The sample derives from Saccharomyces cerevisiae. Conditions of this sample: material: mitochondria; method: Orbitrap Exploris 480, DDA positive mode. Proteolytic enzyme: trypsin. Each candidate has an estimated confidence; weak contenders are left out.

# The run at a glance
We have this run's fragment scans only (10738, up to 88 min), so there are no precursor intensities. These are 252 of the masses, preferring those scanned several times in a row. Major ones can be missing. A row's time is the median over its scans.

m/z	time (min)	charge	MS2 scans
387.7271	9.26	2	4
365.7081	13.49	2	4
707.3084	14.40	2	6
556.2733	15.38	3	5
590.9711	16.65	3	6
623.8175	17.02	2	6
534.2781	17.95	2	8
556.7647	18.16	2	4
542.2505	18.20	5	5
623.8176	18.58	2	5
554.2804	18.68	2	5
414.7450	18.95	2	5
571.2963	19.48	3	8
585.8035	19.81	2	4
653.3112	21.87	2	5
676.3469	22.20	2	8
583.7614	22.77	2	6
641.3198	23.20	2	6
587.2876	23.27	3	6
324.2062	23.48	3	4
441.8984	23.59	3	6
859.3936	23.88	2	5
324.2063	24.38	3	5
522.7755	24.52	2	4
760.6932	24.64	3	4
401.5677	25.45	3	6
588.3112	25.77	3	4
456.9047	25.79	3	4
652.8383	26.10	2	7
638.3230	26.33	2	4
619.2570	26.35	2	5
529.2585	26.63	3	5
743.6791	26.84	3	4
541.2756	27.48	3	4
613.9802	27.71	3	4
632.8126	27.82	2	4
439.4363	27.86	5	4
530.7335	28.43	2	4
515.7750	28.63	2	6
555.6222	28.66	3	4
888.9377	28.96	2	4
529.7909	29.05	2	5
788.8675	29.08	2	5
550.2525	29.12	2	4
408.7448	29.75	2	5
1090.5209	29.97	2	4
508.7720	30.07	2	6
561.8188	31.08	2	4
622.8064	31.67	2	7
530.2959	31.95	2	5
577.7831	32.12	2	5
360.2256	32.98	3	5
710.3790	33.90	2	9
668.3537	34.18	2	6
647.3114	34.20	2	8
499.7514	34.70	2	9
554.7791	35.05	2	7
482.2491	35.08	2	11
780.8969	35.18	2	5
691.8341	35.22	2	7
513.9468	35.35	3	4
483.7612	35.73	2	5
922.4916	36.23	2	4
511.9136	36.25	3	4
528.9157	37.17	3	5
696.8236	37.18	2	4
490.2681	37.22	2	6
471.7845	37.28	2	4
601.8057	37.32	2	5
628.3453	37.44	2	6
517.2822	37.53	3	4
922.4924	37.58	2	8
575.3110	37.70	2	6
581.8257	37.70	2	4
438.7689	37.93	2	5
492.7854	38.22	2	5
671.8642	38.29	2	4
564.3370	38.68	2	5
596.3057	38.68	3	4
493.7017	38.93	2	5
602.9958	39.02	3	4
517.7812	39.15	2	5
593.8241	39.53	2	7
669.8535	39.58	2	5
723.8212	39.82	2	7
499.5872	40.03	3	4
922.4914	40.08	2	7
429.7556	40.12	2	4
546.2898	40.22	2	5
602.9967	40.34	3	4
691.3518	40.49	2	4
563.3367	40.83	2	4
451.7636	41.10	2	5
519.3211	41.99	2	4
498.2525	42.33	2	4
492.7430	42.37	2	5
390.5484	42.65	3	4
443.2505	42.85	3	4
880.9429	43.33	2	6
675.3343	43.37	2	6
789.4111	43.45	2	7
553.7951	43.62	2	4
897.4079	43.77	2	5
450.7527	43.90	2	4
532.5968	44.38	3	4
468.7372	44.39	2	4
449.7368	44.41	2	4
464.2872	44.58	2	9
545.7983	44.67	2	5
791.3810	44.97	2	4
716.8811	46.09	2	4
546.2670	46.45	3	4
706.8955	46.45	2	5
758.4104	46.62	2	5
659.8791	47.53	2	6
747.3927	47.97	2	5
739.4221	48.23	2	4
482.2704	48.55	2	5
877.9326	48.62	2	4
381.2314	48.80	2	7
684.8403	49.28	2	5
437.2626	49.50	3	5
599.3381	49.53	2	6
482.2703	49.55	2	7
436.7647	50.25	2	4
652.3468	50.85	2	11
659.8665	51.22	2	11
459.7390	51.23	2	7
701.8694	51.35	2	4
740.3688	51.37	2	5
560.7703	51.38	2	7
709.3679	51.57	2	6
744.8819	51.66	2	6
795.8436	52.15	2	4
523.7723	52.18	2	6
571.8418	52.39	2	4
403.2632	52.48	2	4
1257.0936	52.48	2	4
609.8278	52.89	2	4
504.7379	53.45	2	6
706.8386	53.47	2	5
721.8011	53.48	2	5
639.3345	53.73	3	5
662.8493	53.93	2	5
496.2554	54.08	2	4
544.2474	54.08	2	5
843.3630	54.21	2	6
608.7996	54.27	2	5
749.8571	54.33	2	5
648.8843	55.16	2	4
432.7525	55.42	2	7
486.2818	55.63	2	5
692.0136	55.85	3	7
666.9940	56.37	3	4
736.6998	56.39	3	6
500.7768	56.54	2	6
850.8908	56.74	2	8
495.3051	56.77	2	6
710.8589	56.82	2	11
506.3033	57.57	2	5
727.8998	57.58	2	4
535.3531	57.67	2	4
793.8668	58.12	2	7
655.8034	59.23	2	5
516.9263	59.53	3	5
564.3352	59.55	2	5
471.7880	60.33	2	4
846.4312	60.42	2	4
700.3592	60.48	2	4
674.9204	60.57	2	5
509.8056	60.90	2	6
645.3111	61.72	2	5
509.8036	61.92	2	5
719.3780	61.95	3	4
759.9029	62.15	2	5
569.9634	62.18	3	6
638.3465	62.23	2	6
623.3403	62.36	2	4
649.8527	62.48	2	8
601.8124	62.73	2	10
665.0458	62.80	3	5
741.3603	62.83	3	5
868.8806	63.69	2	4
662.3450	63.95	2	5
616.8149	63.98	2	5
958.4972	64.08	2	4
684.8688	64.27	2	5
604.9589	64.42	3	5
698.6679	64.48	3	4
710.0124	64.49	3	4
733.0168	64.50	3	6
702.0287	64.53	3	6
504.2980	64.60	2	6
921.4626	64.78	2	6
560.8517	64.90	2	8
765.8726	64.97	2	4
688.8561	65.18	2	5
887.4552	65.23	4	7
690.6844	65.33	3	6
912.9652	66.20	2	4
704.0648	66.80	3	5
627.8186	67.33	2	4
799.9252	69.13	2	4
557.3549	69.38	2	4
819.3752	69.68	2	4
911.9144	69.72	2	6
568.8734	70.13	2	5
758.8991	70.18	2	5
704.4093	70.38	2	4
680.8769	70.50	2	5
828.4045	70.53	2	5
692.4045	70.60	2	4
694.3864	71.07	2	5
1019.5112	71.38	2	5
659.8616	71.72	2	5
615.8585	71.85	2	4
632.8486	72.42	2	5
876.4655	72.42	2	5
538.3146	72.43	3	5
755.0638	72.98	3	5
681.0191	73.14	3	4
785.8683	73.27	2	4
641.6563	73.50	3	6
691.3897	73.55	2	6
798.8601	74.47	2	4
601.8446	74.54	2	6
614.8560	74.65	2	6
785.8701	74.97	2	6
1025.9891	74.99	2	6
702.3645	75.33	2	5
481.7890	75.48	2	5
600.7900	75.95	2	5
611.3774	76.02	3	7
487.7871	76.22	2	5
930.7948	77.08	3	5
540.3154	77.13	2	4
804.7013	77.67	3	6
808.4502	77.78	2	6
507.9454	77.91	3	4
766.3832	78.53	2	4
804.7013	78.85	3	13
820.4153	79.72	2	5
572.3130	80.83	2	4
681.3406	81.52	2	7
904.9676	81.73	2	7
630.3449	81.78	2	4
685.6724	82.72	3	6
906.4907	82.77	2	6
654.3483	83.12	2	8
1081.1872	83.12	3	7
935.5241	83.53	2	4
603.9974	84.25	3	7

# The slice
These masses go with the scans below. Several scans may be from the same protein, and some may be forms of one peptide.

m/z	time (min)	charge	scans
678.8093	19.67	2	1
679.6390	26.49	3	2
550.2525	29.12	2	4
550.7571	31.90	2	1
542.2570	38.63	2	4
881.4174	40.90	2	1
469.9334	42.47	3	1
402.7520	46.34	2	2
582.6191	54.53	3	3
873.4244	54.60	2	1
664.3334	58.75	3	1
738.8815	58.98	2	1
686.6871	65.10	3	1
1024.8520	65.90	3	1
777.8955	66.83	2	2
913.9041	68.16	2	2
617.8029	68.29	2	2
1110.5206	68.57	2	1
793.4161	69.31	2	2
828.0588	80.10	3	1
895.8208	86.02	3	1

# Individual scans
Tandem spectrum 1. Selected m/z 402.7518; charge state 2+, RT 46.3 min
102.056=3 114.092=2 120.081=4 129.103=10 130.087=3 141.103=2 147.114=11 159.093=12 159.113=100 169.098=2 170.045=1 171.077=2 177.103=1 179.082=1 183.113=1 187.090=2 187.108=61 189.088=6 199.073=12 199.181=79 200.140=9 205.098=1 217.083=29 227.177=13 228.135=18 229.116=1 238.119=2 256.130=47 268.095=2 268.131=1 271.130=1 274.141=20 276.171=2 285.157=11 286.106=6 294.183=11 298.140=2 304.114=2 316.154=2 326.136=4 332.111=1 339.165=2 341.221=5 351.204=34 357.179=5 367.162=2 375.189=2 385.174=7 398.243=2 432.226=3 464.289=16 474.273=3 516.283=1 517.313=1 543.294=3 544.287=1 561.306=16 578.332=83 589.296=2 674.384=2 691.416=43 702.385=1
Ions assigned: 120.08 = imm F, 129.10 = y1-H2O, 130.09 = y1-NH3, 147.11 = y1, 177.10 = int GF-CO, 199.18 = a2, 200.14 = int IN-CO, 205.10 = int GF, 227.18 = b2, 228.14 = int IN, 276.17 = y2-H2O, 285.16 = int NIG, 294.18 = y2, 341.22 = b3, 351.20 = y3, 398.24 = int INIG, 432.23 = int NIGF, 464.29 = y4, 561.31 = y5-NH3, 578.33 = y5, 674.38 = y6-NH3, 691.42 = y6
Assignment: LINIGFK
Estimated confidence: confident
Source protein: 2-isopropylmalate synthase 2, mitochondrial (LEU9, Q12166)

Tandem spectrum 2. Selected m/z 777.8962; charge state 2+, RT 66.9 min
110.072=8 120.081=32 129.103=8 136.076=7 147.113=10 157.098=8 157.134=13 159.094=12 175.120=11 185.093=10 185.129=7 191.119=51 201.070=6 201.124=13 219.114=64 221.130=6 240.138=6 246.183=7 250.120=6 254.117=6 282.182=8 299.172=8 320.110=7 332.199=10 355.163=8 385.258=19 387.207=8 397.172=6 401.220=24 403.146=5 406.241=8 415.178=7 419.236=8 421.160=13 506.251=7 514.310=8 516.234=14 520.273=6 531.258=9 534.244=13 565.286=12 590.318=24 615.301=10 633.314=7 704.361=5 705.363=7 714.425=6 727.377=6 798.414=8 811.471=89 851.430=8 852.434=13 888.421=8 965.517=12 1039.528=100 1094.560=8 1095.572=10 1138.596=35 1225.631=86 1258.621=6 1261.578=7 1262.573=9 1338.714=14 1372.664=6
Ions assigned: 120.08 = imm F, 136.08 = imm Y, 157.13 = a2, 175.12 = y1, 185.13 = b2, 299.17 = b3, 704.36 = b6, 851.43 = b7
Assignment: AINYELFSDDIVR
Estimated confidence: probable
Source protein: Mitochondrial chaperone TCM62 (TCM62, P38228)

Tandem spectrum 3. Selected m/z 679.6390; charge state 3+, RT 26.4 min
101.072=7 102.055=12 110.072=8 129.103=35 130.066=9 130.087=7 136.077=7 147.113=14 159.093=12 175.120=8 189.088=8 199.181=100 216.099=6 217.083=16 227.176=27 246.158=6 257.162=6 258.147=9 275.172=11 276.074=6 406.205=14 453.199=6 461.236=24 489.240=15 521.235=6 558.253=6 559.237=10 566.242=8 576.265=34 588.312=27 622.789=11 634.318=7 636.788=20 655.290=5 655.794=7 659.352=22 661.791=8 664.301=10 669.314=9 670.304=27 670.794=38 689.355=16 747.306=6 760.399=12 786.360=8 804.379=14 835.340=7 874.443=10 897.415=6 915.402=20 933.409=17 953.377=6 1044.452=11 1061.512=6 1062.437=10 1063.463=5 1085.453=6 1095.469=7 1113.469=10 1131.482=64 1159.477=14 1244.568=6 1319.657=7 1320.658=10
Ions assigned: 102.06 = imm E, 110.07 = imm H, 136.08 = imm Y, 159.09 = imm W, 175.12 = y1, 246.16 = y2, 489.24 = y4, 588.31 = y5, 659.35 = y6, 747.31 = b7, 760.40 = y7, 874.44 = y8, 1062.44 = b9
Assignment: SNTHSYGWETNTAVENAR
Estimated confidence: confident
Source protein: Cysteine desulfurase, mitochondrial (NFS1, P25374)

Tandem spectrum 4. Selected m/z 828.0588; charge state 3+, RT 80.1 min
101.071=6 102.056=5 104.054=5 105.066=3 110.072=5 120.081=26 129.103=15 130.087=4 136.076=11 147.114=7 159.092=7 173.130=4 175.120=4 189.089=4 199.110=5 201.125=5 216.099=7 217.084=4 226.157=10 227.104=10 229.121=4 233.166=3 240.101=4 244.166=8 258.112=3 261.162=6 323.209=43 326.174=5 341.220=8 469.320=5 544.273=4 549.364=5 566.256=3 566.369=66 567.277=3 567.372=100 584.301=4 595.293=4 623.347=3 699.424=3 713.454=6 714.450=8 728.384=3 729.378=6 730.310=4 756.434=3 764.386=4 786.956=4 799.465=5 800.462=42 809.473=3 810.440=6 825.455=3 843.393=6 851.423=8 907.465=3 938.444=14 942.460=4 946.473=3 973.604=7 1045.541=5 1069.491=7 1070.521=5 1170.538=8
Ions assigned: 101.07 = imm Q, 102.06 = imm E, 104.05 = imm M, 129.10 = y1-H2O, 130.09 = y1-NH3, 147.11 = y1, 216.10 = b2, 730.31 = b7, 764.39 = y7, 843.39 = b8, 851.42 = y8, 938.44 = y9, 942.46 = b9, 1069.49 = y10, 1170.54 = y11
Assignment: SQNDVDALVEQLTMSSSDSQSIK
Estimated confidence: probable
Source protein: Mitochondrial chaperone TCM62 (TCM62, P38228)

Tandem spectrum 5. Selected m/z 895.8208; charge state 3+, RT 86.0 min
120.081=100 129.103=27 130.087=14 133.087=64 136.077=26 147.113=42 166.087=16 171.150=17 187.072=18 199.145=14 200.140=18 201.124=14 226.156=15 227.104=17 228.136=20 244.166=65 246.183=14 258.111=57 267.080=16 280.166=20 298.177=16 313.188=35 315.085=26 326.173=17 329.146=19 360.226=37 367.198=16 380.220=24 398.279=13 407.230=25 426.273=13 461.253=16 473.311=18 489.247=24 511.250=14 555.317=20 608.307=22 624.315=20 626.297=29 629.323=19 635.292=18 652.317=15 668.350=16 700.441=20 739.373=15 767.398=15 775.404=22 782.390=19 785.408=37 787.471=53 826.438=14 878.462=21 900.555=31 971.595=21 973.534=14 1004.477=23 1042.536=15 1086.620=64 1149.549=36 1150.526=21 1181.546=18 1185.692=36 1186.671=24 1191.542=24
Ions assigned: 129.10 = y1-H2O, 130.09 = y1-NH3, 136.08 = imm Y, 147.11 = y1, 171.15 = a2, 199.15 = b2, 246.18 = y2, 280.17 = int PIS-H2O, 298.18 = int PIS, 313.19 = b3, 360.23 = y3, 398.28 = a4, 426.27 = b4, 473.31 = y4, 555.32 = b5, 700.44 = y6, 775.40 = b7, 787.47 = y7, 900.56 = y8, 971.60 = y9, 1086.62 = y10, 1185.69 = y11
Assignment: VVNIEGYGNGPISSLVDALSNLLNVK
Estimated confidence: confident
Source protein: 2-isopropylmalate synthase 2, mitochondrial (LEU9, Q12166)

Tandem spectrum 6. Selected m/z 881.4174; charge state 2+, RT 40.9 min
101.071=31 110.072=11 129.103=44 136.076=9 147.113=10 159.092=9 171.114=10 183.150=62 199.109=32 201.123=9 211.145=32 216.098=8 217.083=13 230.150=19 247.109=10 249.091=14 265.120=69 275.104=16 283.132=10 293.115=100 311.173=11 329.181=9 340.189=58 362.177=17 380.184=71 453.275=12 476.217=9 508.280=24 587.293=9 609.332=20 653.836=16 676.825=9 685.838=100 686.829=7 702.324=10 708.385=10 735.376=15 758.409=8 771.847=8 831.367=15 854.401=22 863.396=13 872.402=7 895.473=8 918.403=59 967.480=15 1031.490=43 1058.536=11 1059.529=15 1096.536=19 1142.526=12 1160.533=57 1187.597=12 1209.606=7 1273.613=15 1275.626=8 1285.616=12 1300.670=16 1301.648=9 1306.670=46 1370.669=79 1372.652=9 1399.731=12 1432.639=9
Ions assigned: 110.07 = imm H, 129.10 = y1-H2O, 136.08 = imm Y, 147.11 = y1, 183.15 = int PI-CO, 201.12 = int IS, 211.15 = int PI, 217.08 = int SE, 265.12 = a2, 275.10 = b2-H2O, 293.12 = b2, 340.19 = int PIE, 453.28 = int PIEI, 587.29 = y5, 653.84 = y12-CH4SO 2+, 676.83 = y12-H2O 2+, 685.84 = y12 2+, 702.32 = y6, 735.38 = y13 2+, 831.37 = y7, 854.40 = y8-CH4SO, 918.40 = y8, 1031.49 = y9, 1096.54 = y10-CH4SO, 1142.53 = y10-H2O, 1160.53 = y10, 1273.61 = y11, 1306.67 = y12-CH4SO, 1370.67 = y12
Assignment: EYVPIEISEDM(ox)VGHK
Estimated confidence: probable
Source protein: Small ribosomal subunit protein uS19m (RSM19, P53733)

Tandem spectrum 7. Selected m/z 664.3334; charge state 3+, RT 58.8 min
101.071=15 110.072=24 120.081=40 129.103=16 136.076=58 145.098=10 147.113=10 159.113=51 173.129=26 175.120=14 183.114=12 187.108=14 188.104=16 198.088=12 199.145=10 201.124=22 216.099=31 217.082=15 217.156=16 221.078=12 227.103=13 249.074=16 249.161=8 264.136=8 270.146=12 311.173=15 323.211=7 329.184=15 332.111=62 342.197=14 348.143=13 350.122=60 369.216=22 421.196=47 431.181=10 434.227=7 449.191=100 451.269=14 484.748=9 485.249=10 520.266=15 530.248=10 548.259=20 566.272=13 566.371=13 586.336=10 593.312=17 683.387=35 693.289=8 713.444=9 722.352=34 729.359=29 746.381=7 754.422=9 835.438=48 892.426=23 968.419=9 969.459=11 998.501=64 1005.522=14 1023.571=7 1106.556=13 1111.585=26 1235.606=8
Ions assigned: 101.07 = a1, 110.07 = imm H, 136.08 = imm Y, 175.12 = y1, 264.14 = a2, 434.23 = b7-H2O 2+, 451.27 = y3, 484.75 = b8-H2O 2+, 485.25 = b8-H2O 2+ isotope, 729.36 = y5, 892.43 = y6, 1106.56 = y8, 1235.61 = y9
Assignment: QYLLTHETLYYDLYR
Estimated confidence: confident
Source protein: Endoplasmic reticulum mannosyl-oligosaccharide 1,2-alpha-mannosidase (MNS1, P32906)

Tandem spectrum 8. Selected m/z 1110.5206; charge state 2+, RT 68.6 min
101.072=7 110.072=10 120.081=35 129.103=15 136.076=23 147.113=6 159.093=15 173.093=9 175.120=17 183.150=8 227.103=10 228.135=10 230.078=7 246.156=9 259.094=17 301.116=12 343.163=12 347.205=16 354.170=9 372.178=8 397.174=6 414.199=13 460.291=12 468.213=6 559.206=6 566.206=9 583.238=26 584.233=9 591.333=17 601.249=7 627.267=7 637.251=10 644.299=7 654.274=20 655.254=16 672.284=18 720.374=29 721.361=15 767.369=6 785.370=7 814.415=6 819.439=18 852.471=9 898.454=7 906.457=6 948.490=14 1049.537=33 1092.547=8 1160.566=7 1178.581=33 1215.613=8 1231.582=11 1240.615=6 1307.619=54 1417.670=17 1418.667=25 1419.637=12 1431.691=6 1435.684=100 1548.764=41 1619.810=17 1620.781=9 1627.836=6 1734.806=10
Ions assigned: 101.07 = imm Q, 173.09 = int TA, 175.12 = y1, 228.14 = int LN, 230.08 = int ND, 246.16 = y2, 259.09 = b2, 301.12 = int NDA, 343.16 = int LND, 347.21 = y3, 354.17 = b3-H2O, 372.18 = b3, 414.20 = int LNDA, 460.29 = y4, 468.21 = b4-H2O, 583.24 = b5-H2O, 591.33 = y5, 601.25 = b5, 654.27 = b6-H2O, 655.25 = b6-NH3, 672.28 = b6, 720.37 = y6, 767.37 = b7-H2O, 785.37 = b7, 819.44 = y7, 948.49 = y8, 1049.54 = y9, 1160.57 = y10-H2O, 1178.58 = y10, 1307.62 = y11, 1417.67 = y12-H2O, 1418.67 = y12-NH3, 1435.68 = y12, 1548.76 = y13, 1619.81 = y14, 1734.81 = y15
Assignment: EELNDAIQEETEVEMLTAR
Estimated confidence: confident
Source protein: MEMO1 family protein MHO1 (MHO1, P47085)

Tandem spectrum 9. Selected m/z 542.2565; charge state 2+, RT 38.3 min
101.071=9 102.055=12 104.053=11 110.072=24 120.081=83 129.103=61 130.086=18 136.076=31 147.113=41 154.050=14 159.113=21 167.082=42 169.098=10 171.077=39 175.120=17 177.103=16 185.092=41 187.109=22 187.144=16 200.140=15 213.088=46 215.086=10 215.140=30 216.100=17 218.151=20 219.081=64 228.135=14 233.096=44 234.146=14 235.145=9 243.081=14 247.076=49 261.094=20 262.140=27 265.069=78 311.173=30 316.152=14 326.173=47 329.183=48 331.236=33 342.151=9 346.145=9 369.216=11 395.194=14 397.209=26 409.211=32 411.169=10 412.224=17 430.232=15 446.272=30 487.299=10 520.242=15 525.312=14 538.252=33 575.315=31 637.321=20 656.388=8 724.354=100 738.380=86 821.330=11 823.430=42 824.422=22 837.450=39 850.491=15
Ions assigned: 102.06 = a1, 104.05 = imm M, 120.08 = imm F, 129.10 = y1-H2O, 130.09 = y1-NH3, 147.11 = y1, 233.10 = a2, 243.08 = b2-H2O, 261.09 = b2, 262.14 = y2, 316.15 = int SVE, 342.15 = b3-H2O, 409.21 = y3, 520.24 = y4-H2O, 538.25 = y4, 637.32 = y5, 724.35 = y6, 823.43 = y7
Assignment: EMVSVEFDK
Estimated confidence: confident
Source protein: Acyl-CoA desaturase 1 (OLE1, P21147)

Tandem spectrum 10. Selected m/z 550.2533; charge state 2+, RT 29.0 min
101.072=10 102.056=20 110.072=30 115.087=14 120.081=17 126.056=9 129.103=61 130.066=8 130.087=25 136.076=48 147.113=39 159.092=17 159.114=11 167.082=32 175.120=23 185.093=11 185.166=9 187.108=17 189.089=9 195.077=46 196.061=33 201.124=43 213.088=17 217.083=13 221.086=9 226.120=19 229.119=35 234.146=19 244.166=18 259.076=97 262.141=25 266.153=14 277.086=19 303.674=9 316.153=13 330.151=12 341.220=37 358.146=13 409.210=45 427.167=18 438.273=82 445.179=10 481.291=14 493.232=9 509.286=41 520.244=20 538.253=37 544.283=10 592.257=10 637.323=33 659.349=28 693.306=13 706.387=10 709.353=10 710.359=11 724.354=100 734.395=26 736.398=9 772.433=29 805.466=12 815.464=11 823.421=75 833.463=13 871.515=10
Relative to scan 9, this peptide measures about 15.99 Da heavier. Shared peaks include that scan's y1, y2, y3, y4, y5, y6 and y7. Moved by the same mass: scan 9's b2 to 277.09.
Ions assigned: 102.06 = a1, 120.08 = imm F, 129.10 = y1-H2O, 130.09 = y1-NH3, 147.11 = y1, 213.09 = b2-CH4SO, 259.08 = b2-H2O, 262.14 = y2, 277.09 = b2, 316.15 = int SVE, 358.15 = b3-H2O, 409.21 = y3, 445.18 = b4-H2O, 520.24 = y4-H2O, 538.25 = y4, 637.32 = y5, 724.35 = y6, 823.42 = y7
Assignment: EM(ox)VSVEFDK
Estimated confidence: confident
Source protein: Acyl-CoA desaturase 1 (OLE1, P21147)

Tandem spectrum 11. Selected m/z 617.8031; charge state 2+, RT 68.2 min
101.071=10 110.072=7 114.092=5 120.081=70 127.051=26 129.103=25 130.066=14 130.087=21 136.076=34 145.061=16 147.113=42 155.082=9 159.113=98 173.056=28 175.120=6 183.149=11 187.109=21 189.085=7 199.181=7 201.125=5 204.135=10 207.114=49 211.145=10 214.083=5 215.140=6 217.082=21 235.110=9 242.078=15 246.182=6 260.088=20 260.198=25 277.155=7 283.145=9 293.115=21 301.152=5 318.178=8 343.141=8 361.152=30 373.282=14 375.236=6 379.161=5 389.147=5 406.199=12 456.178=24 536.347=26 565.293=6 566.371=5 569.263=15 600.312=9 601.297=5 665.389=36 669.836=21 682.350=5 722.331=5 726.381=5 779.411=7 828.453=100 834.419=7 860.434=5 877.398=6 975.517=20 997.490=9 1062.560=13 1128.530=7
Ions assigned: 120.08 = imm F, 129.10 = y1-H2O, 130.09 = y1-NH3, 136.08 = imm Y, 145.06 = a2, 147.11 = y1, 173.06 = b2, 207.11 = int SF-CO, 235.11 = int SF, 242.08 = b3-H2O, 260.09 = b3, 260.20 = y2, 277.16 = int YL, 293.12 = int YE, 373.28 = y3, 389.15 = b4-H2O, 406.20 = int EYL, 456.18 = int YEY, 536.35 = y4, 569.26 = int YEYL, 665.39 = y5, 828.45 = y6, 975.52 = y7, 1062.56 = y8
Assignment: GDSFYEYLLK
Estimated confidence: confident
Source protein: Endoplasmic reticulum mannosyl-oligosaccharide 1,2-alpha-mannosidase (MNS1, P32906)

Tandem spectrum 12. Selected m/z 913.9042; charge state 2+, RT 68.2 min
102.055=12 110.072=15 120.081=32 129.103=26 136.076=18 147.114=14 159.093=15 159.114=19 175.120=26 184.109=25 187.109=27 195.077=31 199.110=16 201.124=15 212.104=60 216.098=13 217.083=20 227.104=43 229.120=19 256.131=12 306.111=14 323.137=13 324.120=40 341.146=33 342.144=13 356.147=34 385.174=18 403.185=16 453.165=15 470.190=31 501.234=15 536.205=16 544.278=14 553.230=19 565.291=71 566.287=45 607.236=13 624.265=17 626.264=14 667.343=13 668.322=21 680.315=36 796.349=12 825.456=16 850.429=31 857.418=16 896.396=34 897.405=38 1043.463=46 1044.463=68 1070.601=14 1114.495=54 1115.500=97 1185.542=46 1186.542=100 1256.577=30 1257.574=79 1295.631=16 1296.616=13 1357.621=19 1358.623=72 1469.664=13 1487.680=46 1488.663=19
Ions assigned: 102.06 = imm E, 120.08 = imm F, 159.09 = imm W, 175.12 = y1, 184.11 = a2, 195.08 = b2-NH3, 212.10 = b2, 323.14 = b3-H2O, 324.12 = b3-NH3, 341.15 = b3, 356.15 = int PEE, 453.17 = b4-NH3, 470.19 = b4, 553.23 = b5-H2O, 565.29 = y4, 624.27 = b6-H2O, 680.32 = y5, 896.40 = y7, 897.41 = y7 isotope, 1043.46 = y8, 1114.50 = y9, 1185.54 = y10, 1256.58 = y11, 1357.62 = y12
Assignment: NPEETAAAFTDDGWFR
Estimated confidence: confident
Source protein: Long-chain-fatty-acid--CoA ligase 4 (FAA4, P47912)

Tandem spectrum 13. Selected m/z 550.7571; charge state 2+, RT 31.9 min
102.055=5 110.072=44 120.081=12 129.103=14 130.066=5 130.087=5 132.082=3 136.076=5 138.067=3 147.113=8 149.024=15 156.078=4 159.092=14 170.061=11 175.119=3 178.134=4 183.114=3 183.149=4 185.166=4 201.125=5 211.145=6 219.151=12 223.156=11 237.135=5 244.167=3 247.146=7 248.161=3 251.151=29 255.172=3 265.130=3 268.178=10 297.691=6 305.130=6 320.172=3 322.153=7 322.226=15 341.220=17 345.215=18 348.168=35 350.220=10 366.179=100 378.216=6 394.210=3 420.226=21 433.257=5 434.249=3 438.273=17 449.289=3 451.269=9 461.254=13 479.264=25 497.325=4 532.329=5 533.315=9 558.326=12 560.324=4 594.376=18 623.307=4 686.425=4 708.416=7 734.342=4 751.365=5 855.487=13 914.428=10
Ions assigned: 129.10 = y1-H2O, 130.09 = y1-NH3, 136.08 = imm Y, 147.11 = y1, 159.09 = imm W, 248.16 = y2, 322.15 = a2, 345.22 = y3, 623.31 = y5, 734.34 = y6-NH3, 751.37 = y6, 914.43 = y7
Assignment: WYQYDPTK
Estimated confidence: probable
Source protein: Acyl-CoA desaturase 1 (OLE1, P21147)

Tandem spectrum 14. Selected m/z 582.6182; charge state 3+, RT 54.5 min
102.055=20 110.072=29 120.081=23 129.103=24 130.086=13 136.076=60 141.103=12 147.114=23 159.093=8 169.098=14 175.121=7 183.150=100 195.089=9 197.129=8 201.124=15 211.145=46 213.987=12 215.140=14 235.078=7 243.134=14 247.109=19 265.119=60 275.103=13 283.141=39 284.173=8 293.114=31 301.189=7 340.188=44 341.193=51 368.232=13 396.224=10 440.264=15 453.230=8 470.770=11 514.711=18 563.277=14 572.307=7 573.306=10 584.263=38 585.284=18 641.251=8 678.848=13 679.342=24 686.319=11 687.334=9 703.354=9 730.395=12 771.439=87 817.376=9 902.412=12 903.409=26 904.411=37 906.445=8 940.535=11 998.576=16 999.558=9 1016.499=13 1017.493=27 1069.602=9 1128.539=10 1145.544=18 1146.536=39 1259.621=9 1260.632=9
Against scan 6, the neutral mass is about 15.99 Da lighter. Shared peaks include that scan's b2 and y1. Shifted by that mass: scan 6's y8 to 902.41.
Ions assigned: 102.06 = a1, 110.07 = imm H, 129.10 = y1-H2O, 130.09 = y1-NH3, 136.08 = imm Y, 147.11 = y1, 265.12 = a2, 275.10 = b2-H2O, 284.17 = y2, 293.11 = b2, 340.19 = int PIE, 341.19 = y3, 440.26 = y4, 902.41 = y8
Assignment: EYVPIEISEDMVGHK
Estimated confidence: confident
Source protein: Small ribosomal subunit protein uS19m (RSM19, P53733)

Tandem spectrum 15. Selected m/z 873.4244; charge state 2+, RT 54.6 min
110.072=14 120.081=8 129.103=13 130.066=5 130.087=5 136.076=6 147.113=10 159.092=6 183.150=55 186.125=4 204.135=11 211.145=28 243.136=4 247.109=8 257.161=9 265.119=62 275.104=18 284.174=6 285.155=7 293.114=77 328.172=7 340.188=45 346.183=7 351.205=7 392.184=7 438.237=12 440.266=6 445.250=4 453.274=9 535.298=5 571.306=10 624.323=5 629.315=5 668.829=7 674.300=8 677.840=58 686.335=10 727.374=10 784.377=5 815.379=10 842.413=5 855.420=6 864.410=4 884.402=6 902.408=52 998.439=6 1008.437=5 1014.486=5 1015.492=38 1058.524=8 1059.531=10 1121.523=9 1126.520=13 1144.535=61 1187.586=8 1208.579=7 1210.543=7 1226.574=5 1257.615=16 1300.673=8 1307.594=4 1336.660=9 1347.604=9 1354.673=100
The same neutral mass as scan 14, at another charge and at about the same time. The peaks in common include that scan's b2, y1, y2, y4 and y8.
Ions assigned: 110.07 = imm H, 129.10 = y1-H2O, 130.09 = y1-NH3, 136.08 = imm Y, 147.11 = y1, 183.15 = int PI-CO, 211.15 = int PI, 243.14 = int IE, 265.12 = a2, 275.10 = b2-H2O, 284.17 = y2, 293.11 = b2, 340.19 = int PIE, 392.18 = b3, 440.27 = y4, 453.27 = int PIEI, 571.31 = y5, 629.32 = y11 2+, 668.83 = y12-H2O 2+, 677.84 = y12 2+, 686.34 = y6, 727.37 = y13 2+, 815.38 = y7, 884.40 = y8-H2O, 902.41 = y8, 1015.49 = y9, 1126.52 = y10-H2O, 1144.54 = y10, 1257.62 = y11, 1336.66 = y12-H2O, 1354.67 = y12
Assignment: EYVPIEISEDMVGHK
Estimated confidence: confident
Source protein: Small ribosomal subunit protein uS19m (RSM19, P53733)

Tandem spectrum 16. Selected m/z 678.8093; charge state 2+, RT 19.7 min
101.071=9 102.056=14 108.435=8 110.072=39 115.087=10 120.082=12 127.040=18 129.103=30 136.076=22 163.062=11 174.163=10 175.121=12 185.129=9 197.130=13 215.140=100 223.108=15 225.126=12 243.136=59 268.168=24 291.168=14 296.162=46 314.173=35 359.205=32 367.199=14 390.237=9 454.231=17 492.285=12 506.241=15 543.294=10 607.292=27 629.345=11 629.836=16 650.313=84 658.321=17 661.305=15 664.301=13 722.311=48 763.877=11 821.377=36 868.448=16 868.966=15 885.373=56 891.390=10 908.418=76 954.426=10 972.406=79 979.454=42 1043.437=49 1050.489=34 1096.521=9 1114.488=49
Ions assigned: 102.06 = a1, 136.08 = imm Y, 175.12 = y1, 185.13 = int LA, 215.14 = a2, 225.13 = b2-H2O, 243.14 = b2, 296.16 = b3-H2O, 314.17 = b3, 359.21 = y3, 367.20 = b4-H2O, 454.23 = b5-H2O, 506.24 = y4, 543.29 = y5-CH4SO, 607.29 = y5, 658.32 = y6-CH4SO, 722.31 = y6, 821.38 = y7-CH4SO, 885.37 = y7, 908.42 = y8-CH4SO, 972.41 = y8, 979.45 = y9-CH4SO, 1043.44 = y9, 1050.49 = y10-CH4SO, 1114.49 = y10
Assignment: ELAASYDTM(ox)PSR
Estimated confidence: confident
Source protein: Uncharacterized peptide chain release factor-like protein YLR281C, mitochondrial (YLR281C, Q05863)

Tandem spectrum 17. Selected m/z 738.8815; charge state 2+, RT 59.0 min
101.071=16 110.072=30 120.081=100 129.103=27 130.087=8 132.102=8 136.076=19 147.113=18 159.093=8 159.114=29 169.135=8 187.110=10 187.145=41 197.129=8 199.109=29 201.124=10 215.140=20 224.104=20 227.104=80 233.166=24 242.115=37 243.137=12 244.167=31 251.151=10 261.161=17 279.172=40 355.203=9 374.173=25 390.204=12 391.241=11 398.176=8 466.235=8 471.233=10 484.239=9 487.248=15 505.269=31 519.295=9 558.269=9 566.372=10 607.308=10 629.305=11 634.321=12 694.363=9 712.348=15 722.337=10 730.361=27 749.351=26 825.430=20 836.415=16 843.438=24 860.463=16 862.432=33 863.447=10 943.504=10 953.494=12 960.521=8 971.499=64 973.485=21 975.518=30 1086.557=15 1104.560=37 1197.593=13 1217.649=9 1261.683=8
Ions assigned: 101.07 = imm Q, 120.08 = imm F, 129.10 = y1-H2O, 130.09 = y1-NH3, 147.11 = y1, 242.12 = b3-H2O, 244.17 = y2, 355.20 = b4-H2O, 484.24 = b5-H2O, 519.30 = y4, 634.32 = y5, 749.35 = y6, 825.43 = b8-H2O, 862.43 = y7, 975.52 = y8, 1086.56 = y9-H2O, 1104.56 = y9, 1217.65 = y10
Assignment: GTTIELIDDQFPK
Estimated confidence: confident
Source protein: Acyl-CoA desaturase 1 (OLE1, P21147)

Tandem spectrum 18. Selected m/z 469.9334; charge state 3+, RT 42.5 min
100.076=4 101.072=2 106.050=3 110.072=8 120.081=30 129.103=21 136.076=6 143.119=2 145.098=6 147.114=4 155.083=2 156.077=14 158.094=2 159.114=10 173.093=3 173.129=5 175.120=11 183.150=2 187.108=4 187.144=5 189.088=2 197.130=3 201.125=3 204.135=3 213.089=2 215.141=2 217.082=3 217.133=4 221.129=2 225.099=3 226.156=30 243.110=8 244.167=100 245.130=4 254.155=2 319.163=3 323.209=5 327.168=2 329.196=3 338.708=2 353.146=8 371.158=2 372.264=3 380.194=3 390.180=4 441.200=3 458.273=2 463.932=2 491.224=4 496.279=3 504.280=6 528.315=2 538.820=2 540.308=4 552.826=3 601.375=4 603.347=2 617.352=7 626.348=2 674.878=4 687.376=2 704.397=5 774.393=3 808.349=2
Ions assigned: 120.08 = imm F, 158.09 = y1-NH3, 175.12 = y1, 463.93 = precursor-H2O 3+, 496.28 = b8 2+, 504.28 = y4, 540.31 = b4-NH3, 552.83 = b9 2+, 626.35 = y10 2+, 687.38 = b5-NH3, 704.40 = b5
Assignment: RRPFFSLSLER
Estimated confidence: confident
Source protein: Endoplasmic reticulum mannosyl-oligosaccharide 1,2-alpha-mannosidase (MNS1, P32906)

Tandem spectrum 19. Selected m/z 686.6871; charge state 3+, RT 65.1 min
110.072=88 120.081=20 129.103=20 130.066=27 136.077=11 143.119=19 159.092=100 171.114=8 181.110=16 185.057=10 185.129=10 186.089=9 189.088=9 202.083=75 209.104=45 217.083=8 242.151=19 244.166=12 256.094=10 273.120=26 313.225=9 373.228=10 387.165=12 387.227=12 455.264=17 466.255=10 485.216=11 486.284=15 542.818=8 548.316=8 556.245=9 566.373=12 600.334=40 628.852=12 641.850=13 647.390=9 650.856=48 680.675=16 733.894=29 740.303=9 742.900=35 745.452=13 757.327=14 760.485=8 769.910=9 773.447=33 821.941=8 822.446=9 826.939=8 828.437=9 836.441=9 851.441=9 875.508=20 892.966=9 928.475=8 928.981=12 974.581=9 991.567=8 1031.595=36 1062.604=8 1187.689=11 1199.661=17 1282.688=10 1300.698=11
Ions assigned: 110.07 = imm H, 129.10 = y1-H2O, 136.08 = imm Y, 143.12 = a2, 159.09 = imm W, 171.11 = b2, 244.17 = y2, 455.26 = y4, 769.91 = y13 2+, 851.44 = y14 2+
Assignment: GLWYSHMGWMLLKPNPK
Estimated confidence: probable
Source protein: Acyl-CoA desaturase 1 (OLE1, P21147)
Likely also present: IAGVGVDIVYLPR, charge 2, m/z 686.40; its peaks: 185.13 = b2, 242.15 = b3, 647.39 = y5, 875.51 = y7, 1031.60 = y9, 1187.69 = y11

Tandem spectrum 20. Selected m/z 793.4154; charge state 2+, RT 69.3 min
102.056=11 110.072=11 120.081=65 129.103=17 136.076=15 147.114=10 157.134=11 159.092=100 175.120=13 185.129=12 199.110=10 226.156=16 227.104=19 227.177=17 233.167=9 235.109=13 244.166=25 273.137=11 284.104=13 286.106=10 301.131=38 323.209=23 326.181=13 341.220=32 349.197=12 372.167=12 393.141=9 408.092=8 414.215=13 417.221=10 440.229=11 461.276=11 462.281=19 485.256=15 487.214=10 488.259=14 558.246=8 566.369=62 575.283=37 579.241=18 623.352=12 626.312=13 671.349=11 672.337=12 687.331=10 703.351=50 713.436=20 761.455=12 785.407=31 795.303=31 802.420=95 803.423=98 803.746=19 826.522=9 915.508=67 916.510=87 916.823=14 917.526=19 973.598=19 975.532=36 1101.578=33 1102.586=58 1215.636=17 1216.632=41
Ions assigned: 157.13 = a2, 159.09 = imm W, 175.12 = y1, 185.13 = b2, 341.22 = int IVQ, 372.17 = int AWN, 414.22 = int NWI, 417.22 = y3, 485.26 = b4, 487.21 = int WNW, 488.26 = y4, 558.25 = int AWNW, 575.28 = y5, 703.35 = y6, 802.42 = y7, 803.42 = y7 isotope, 915.51 = y8, 1101.58 = y9, 1215.64 = y10
Assignment: IAWNWIVQSANQR
Estimated confidence: confident
Source protein: Small ribosomal subunit protein uS7m (RSM7, P47150)

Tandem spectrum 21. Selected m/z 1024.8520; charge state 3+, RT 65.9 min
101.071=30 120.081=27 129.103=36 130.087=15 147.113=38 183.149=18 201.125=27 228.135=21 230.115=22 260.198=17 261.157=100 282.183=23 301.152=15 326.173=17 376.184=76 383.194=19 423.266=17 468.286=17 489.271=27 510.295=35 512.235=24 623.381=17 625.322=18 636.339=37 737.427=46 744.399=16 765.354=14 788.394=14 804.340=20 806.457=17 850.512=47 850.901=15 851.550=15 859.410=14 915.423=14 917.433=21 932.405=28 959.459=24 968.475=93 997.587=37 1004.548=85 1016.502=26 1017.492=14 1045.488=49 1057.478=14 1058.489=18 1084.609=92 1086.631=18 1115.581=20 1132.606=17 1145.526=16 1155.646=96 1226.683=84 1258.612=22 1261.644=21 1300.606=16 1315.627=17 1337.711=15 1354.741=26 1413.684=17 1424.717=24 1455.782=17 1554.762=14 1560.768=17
Ions assigned: 101.07 = imm Q, 120.08 = imm F, 129.10 = y1-H2O, 130.09 = y1-NH3, 147.11 = y1, 201.13 = b2, 228.14 = int VQ, 230.12 = int TQ, 260.20 = y2, 282.18 = b3-H2O, 301.15 = int ATQ, 423.27 = y3, 510.30 = y4, 623.38 = y5, 737.43 = y6, 765.35 = b15-NH3 2+, 850.51 = y7, 850.90 = b17-H2O 2+, 915.42 = b18-NH3 2+, 959.46 = b19 2+, 997.59 = y8, 1058.49 = b9, 1084.61 = y9, 1145.53 = b10, 1155.65 = y10, 1226.68 = y11, 1258.61 = b11, 1315.63 = b12, 1337.71 = y12-NH3, 1354.74 = y12, 1455.78 = y13
Assignment: LSVQNYSEHSLGSGSATQAASFINLSYIK
Estimated confidence: confident
Source protein: 2-isopropylmalate synthase 2, mitochondrial (LEU9, Q12166)

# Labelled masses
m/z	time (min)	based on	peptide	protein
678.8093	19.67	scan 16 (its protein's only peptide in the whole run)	ELAASYDTM(ox)PSR	YLR281C (rests on one peptide)
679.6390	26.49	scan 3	SNTHSYGWETNTAVENAR	NFS1
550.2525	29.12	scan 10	EM(ox)VSVEFDK	OLE1
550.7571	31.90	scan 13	WYQYDPTK	OLE1
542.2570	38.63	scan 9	EMVSVEFDK	OLE1
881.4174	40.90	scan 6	EYVPIEISEDM(ox)VGHK	RSM19
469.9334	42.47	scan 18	RRPFFSLSLER	MNS1
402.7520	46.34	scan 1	LINIGFK	LEU9
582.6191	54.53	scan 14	EYVPIEISEDMVGHK	RSM19
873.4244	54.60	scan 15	EYVPIEISEDMVGHK	RSM19
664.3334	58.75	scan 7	QYLLTHETLYYDLYR	MNS1
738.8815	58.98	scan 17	GTTIELIDDQFPK	OLE1
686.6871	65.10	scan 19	GLWYSHMGWMLLKPNPK	OLE1
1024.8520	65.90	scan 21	LSVQNYSEHSLGSGSATQAASFINLSYIK	LEU9
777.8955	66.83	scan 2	AINYELFSDDIVR	TCM62
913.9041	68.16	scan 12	NPEETAAAFTDDGWFR	FAA4
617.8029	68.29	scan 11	GDSFYEYLLK	MNS1
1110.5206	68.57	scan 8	EELNDAIQEETEVEMLTAR	MHO1
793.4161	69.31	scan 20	IAWNWIVQSANQR	RSM7
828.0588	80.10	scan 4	SQNDVDALVEQLTMSSSDSQSIK	TCM62
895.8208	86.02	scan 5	VVNIEGYGNGPISSLVDALSNLLNVK	LEU9

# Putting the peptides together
- Scans 1, 5 and 21: 3 peptides of 2-isopropylmalate synthase 2, mitochondrial (LEU9, Q12166). These scans cover residues 90-96 and 506-560 of its 604 residues.
- Scans 2 and 4: 2 peptides of Mitochondrial chaperone TCM62 (TCM62, P38228). These scans cover residues 170-192 and 197-209 of its 572 residues.
- Scans 7, 11 and 18: 3 peptides of Endoplasmic reticulum mannosyl-oligosaccharide 1,2-alpha-mannosidase (MNS1, P32906). These scans cover residues 274-298 and 361-371 of its 549 residues.
- Scans 9, 10, 13, 17 and 19: 4 peptides of Acyl-CoA desaturase 1 (OLE1, P21147). These scans cover residues 5-17, 60-68, 217-233 and 351-358 of its 510 residues.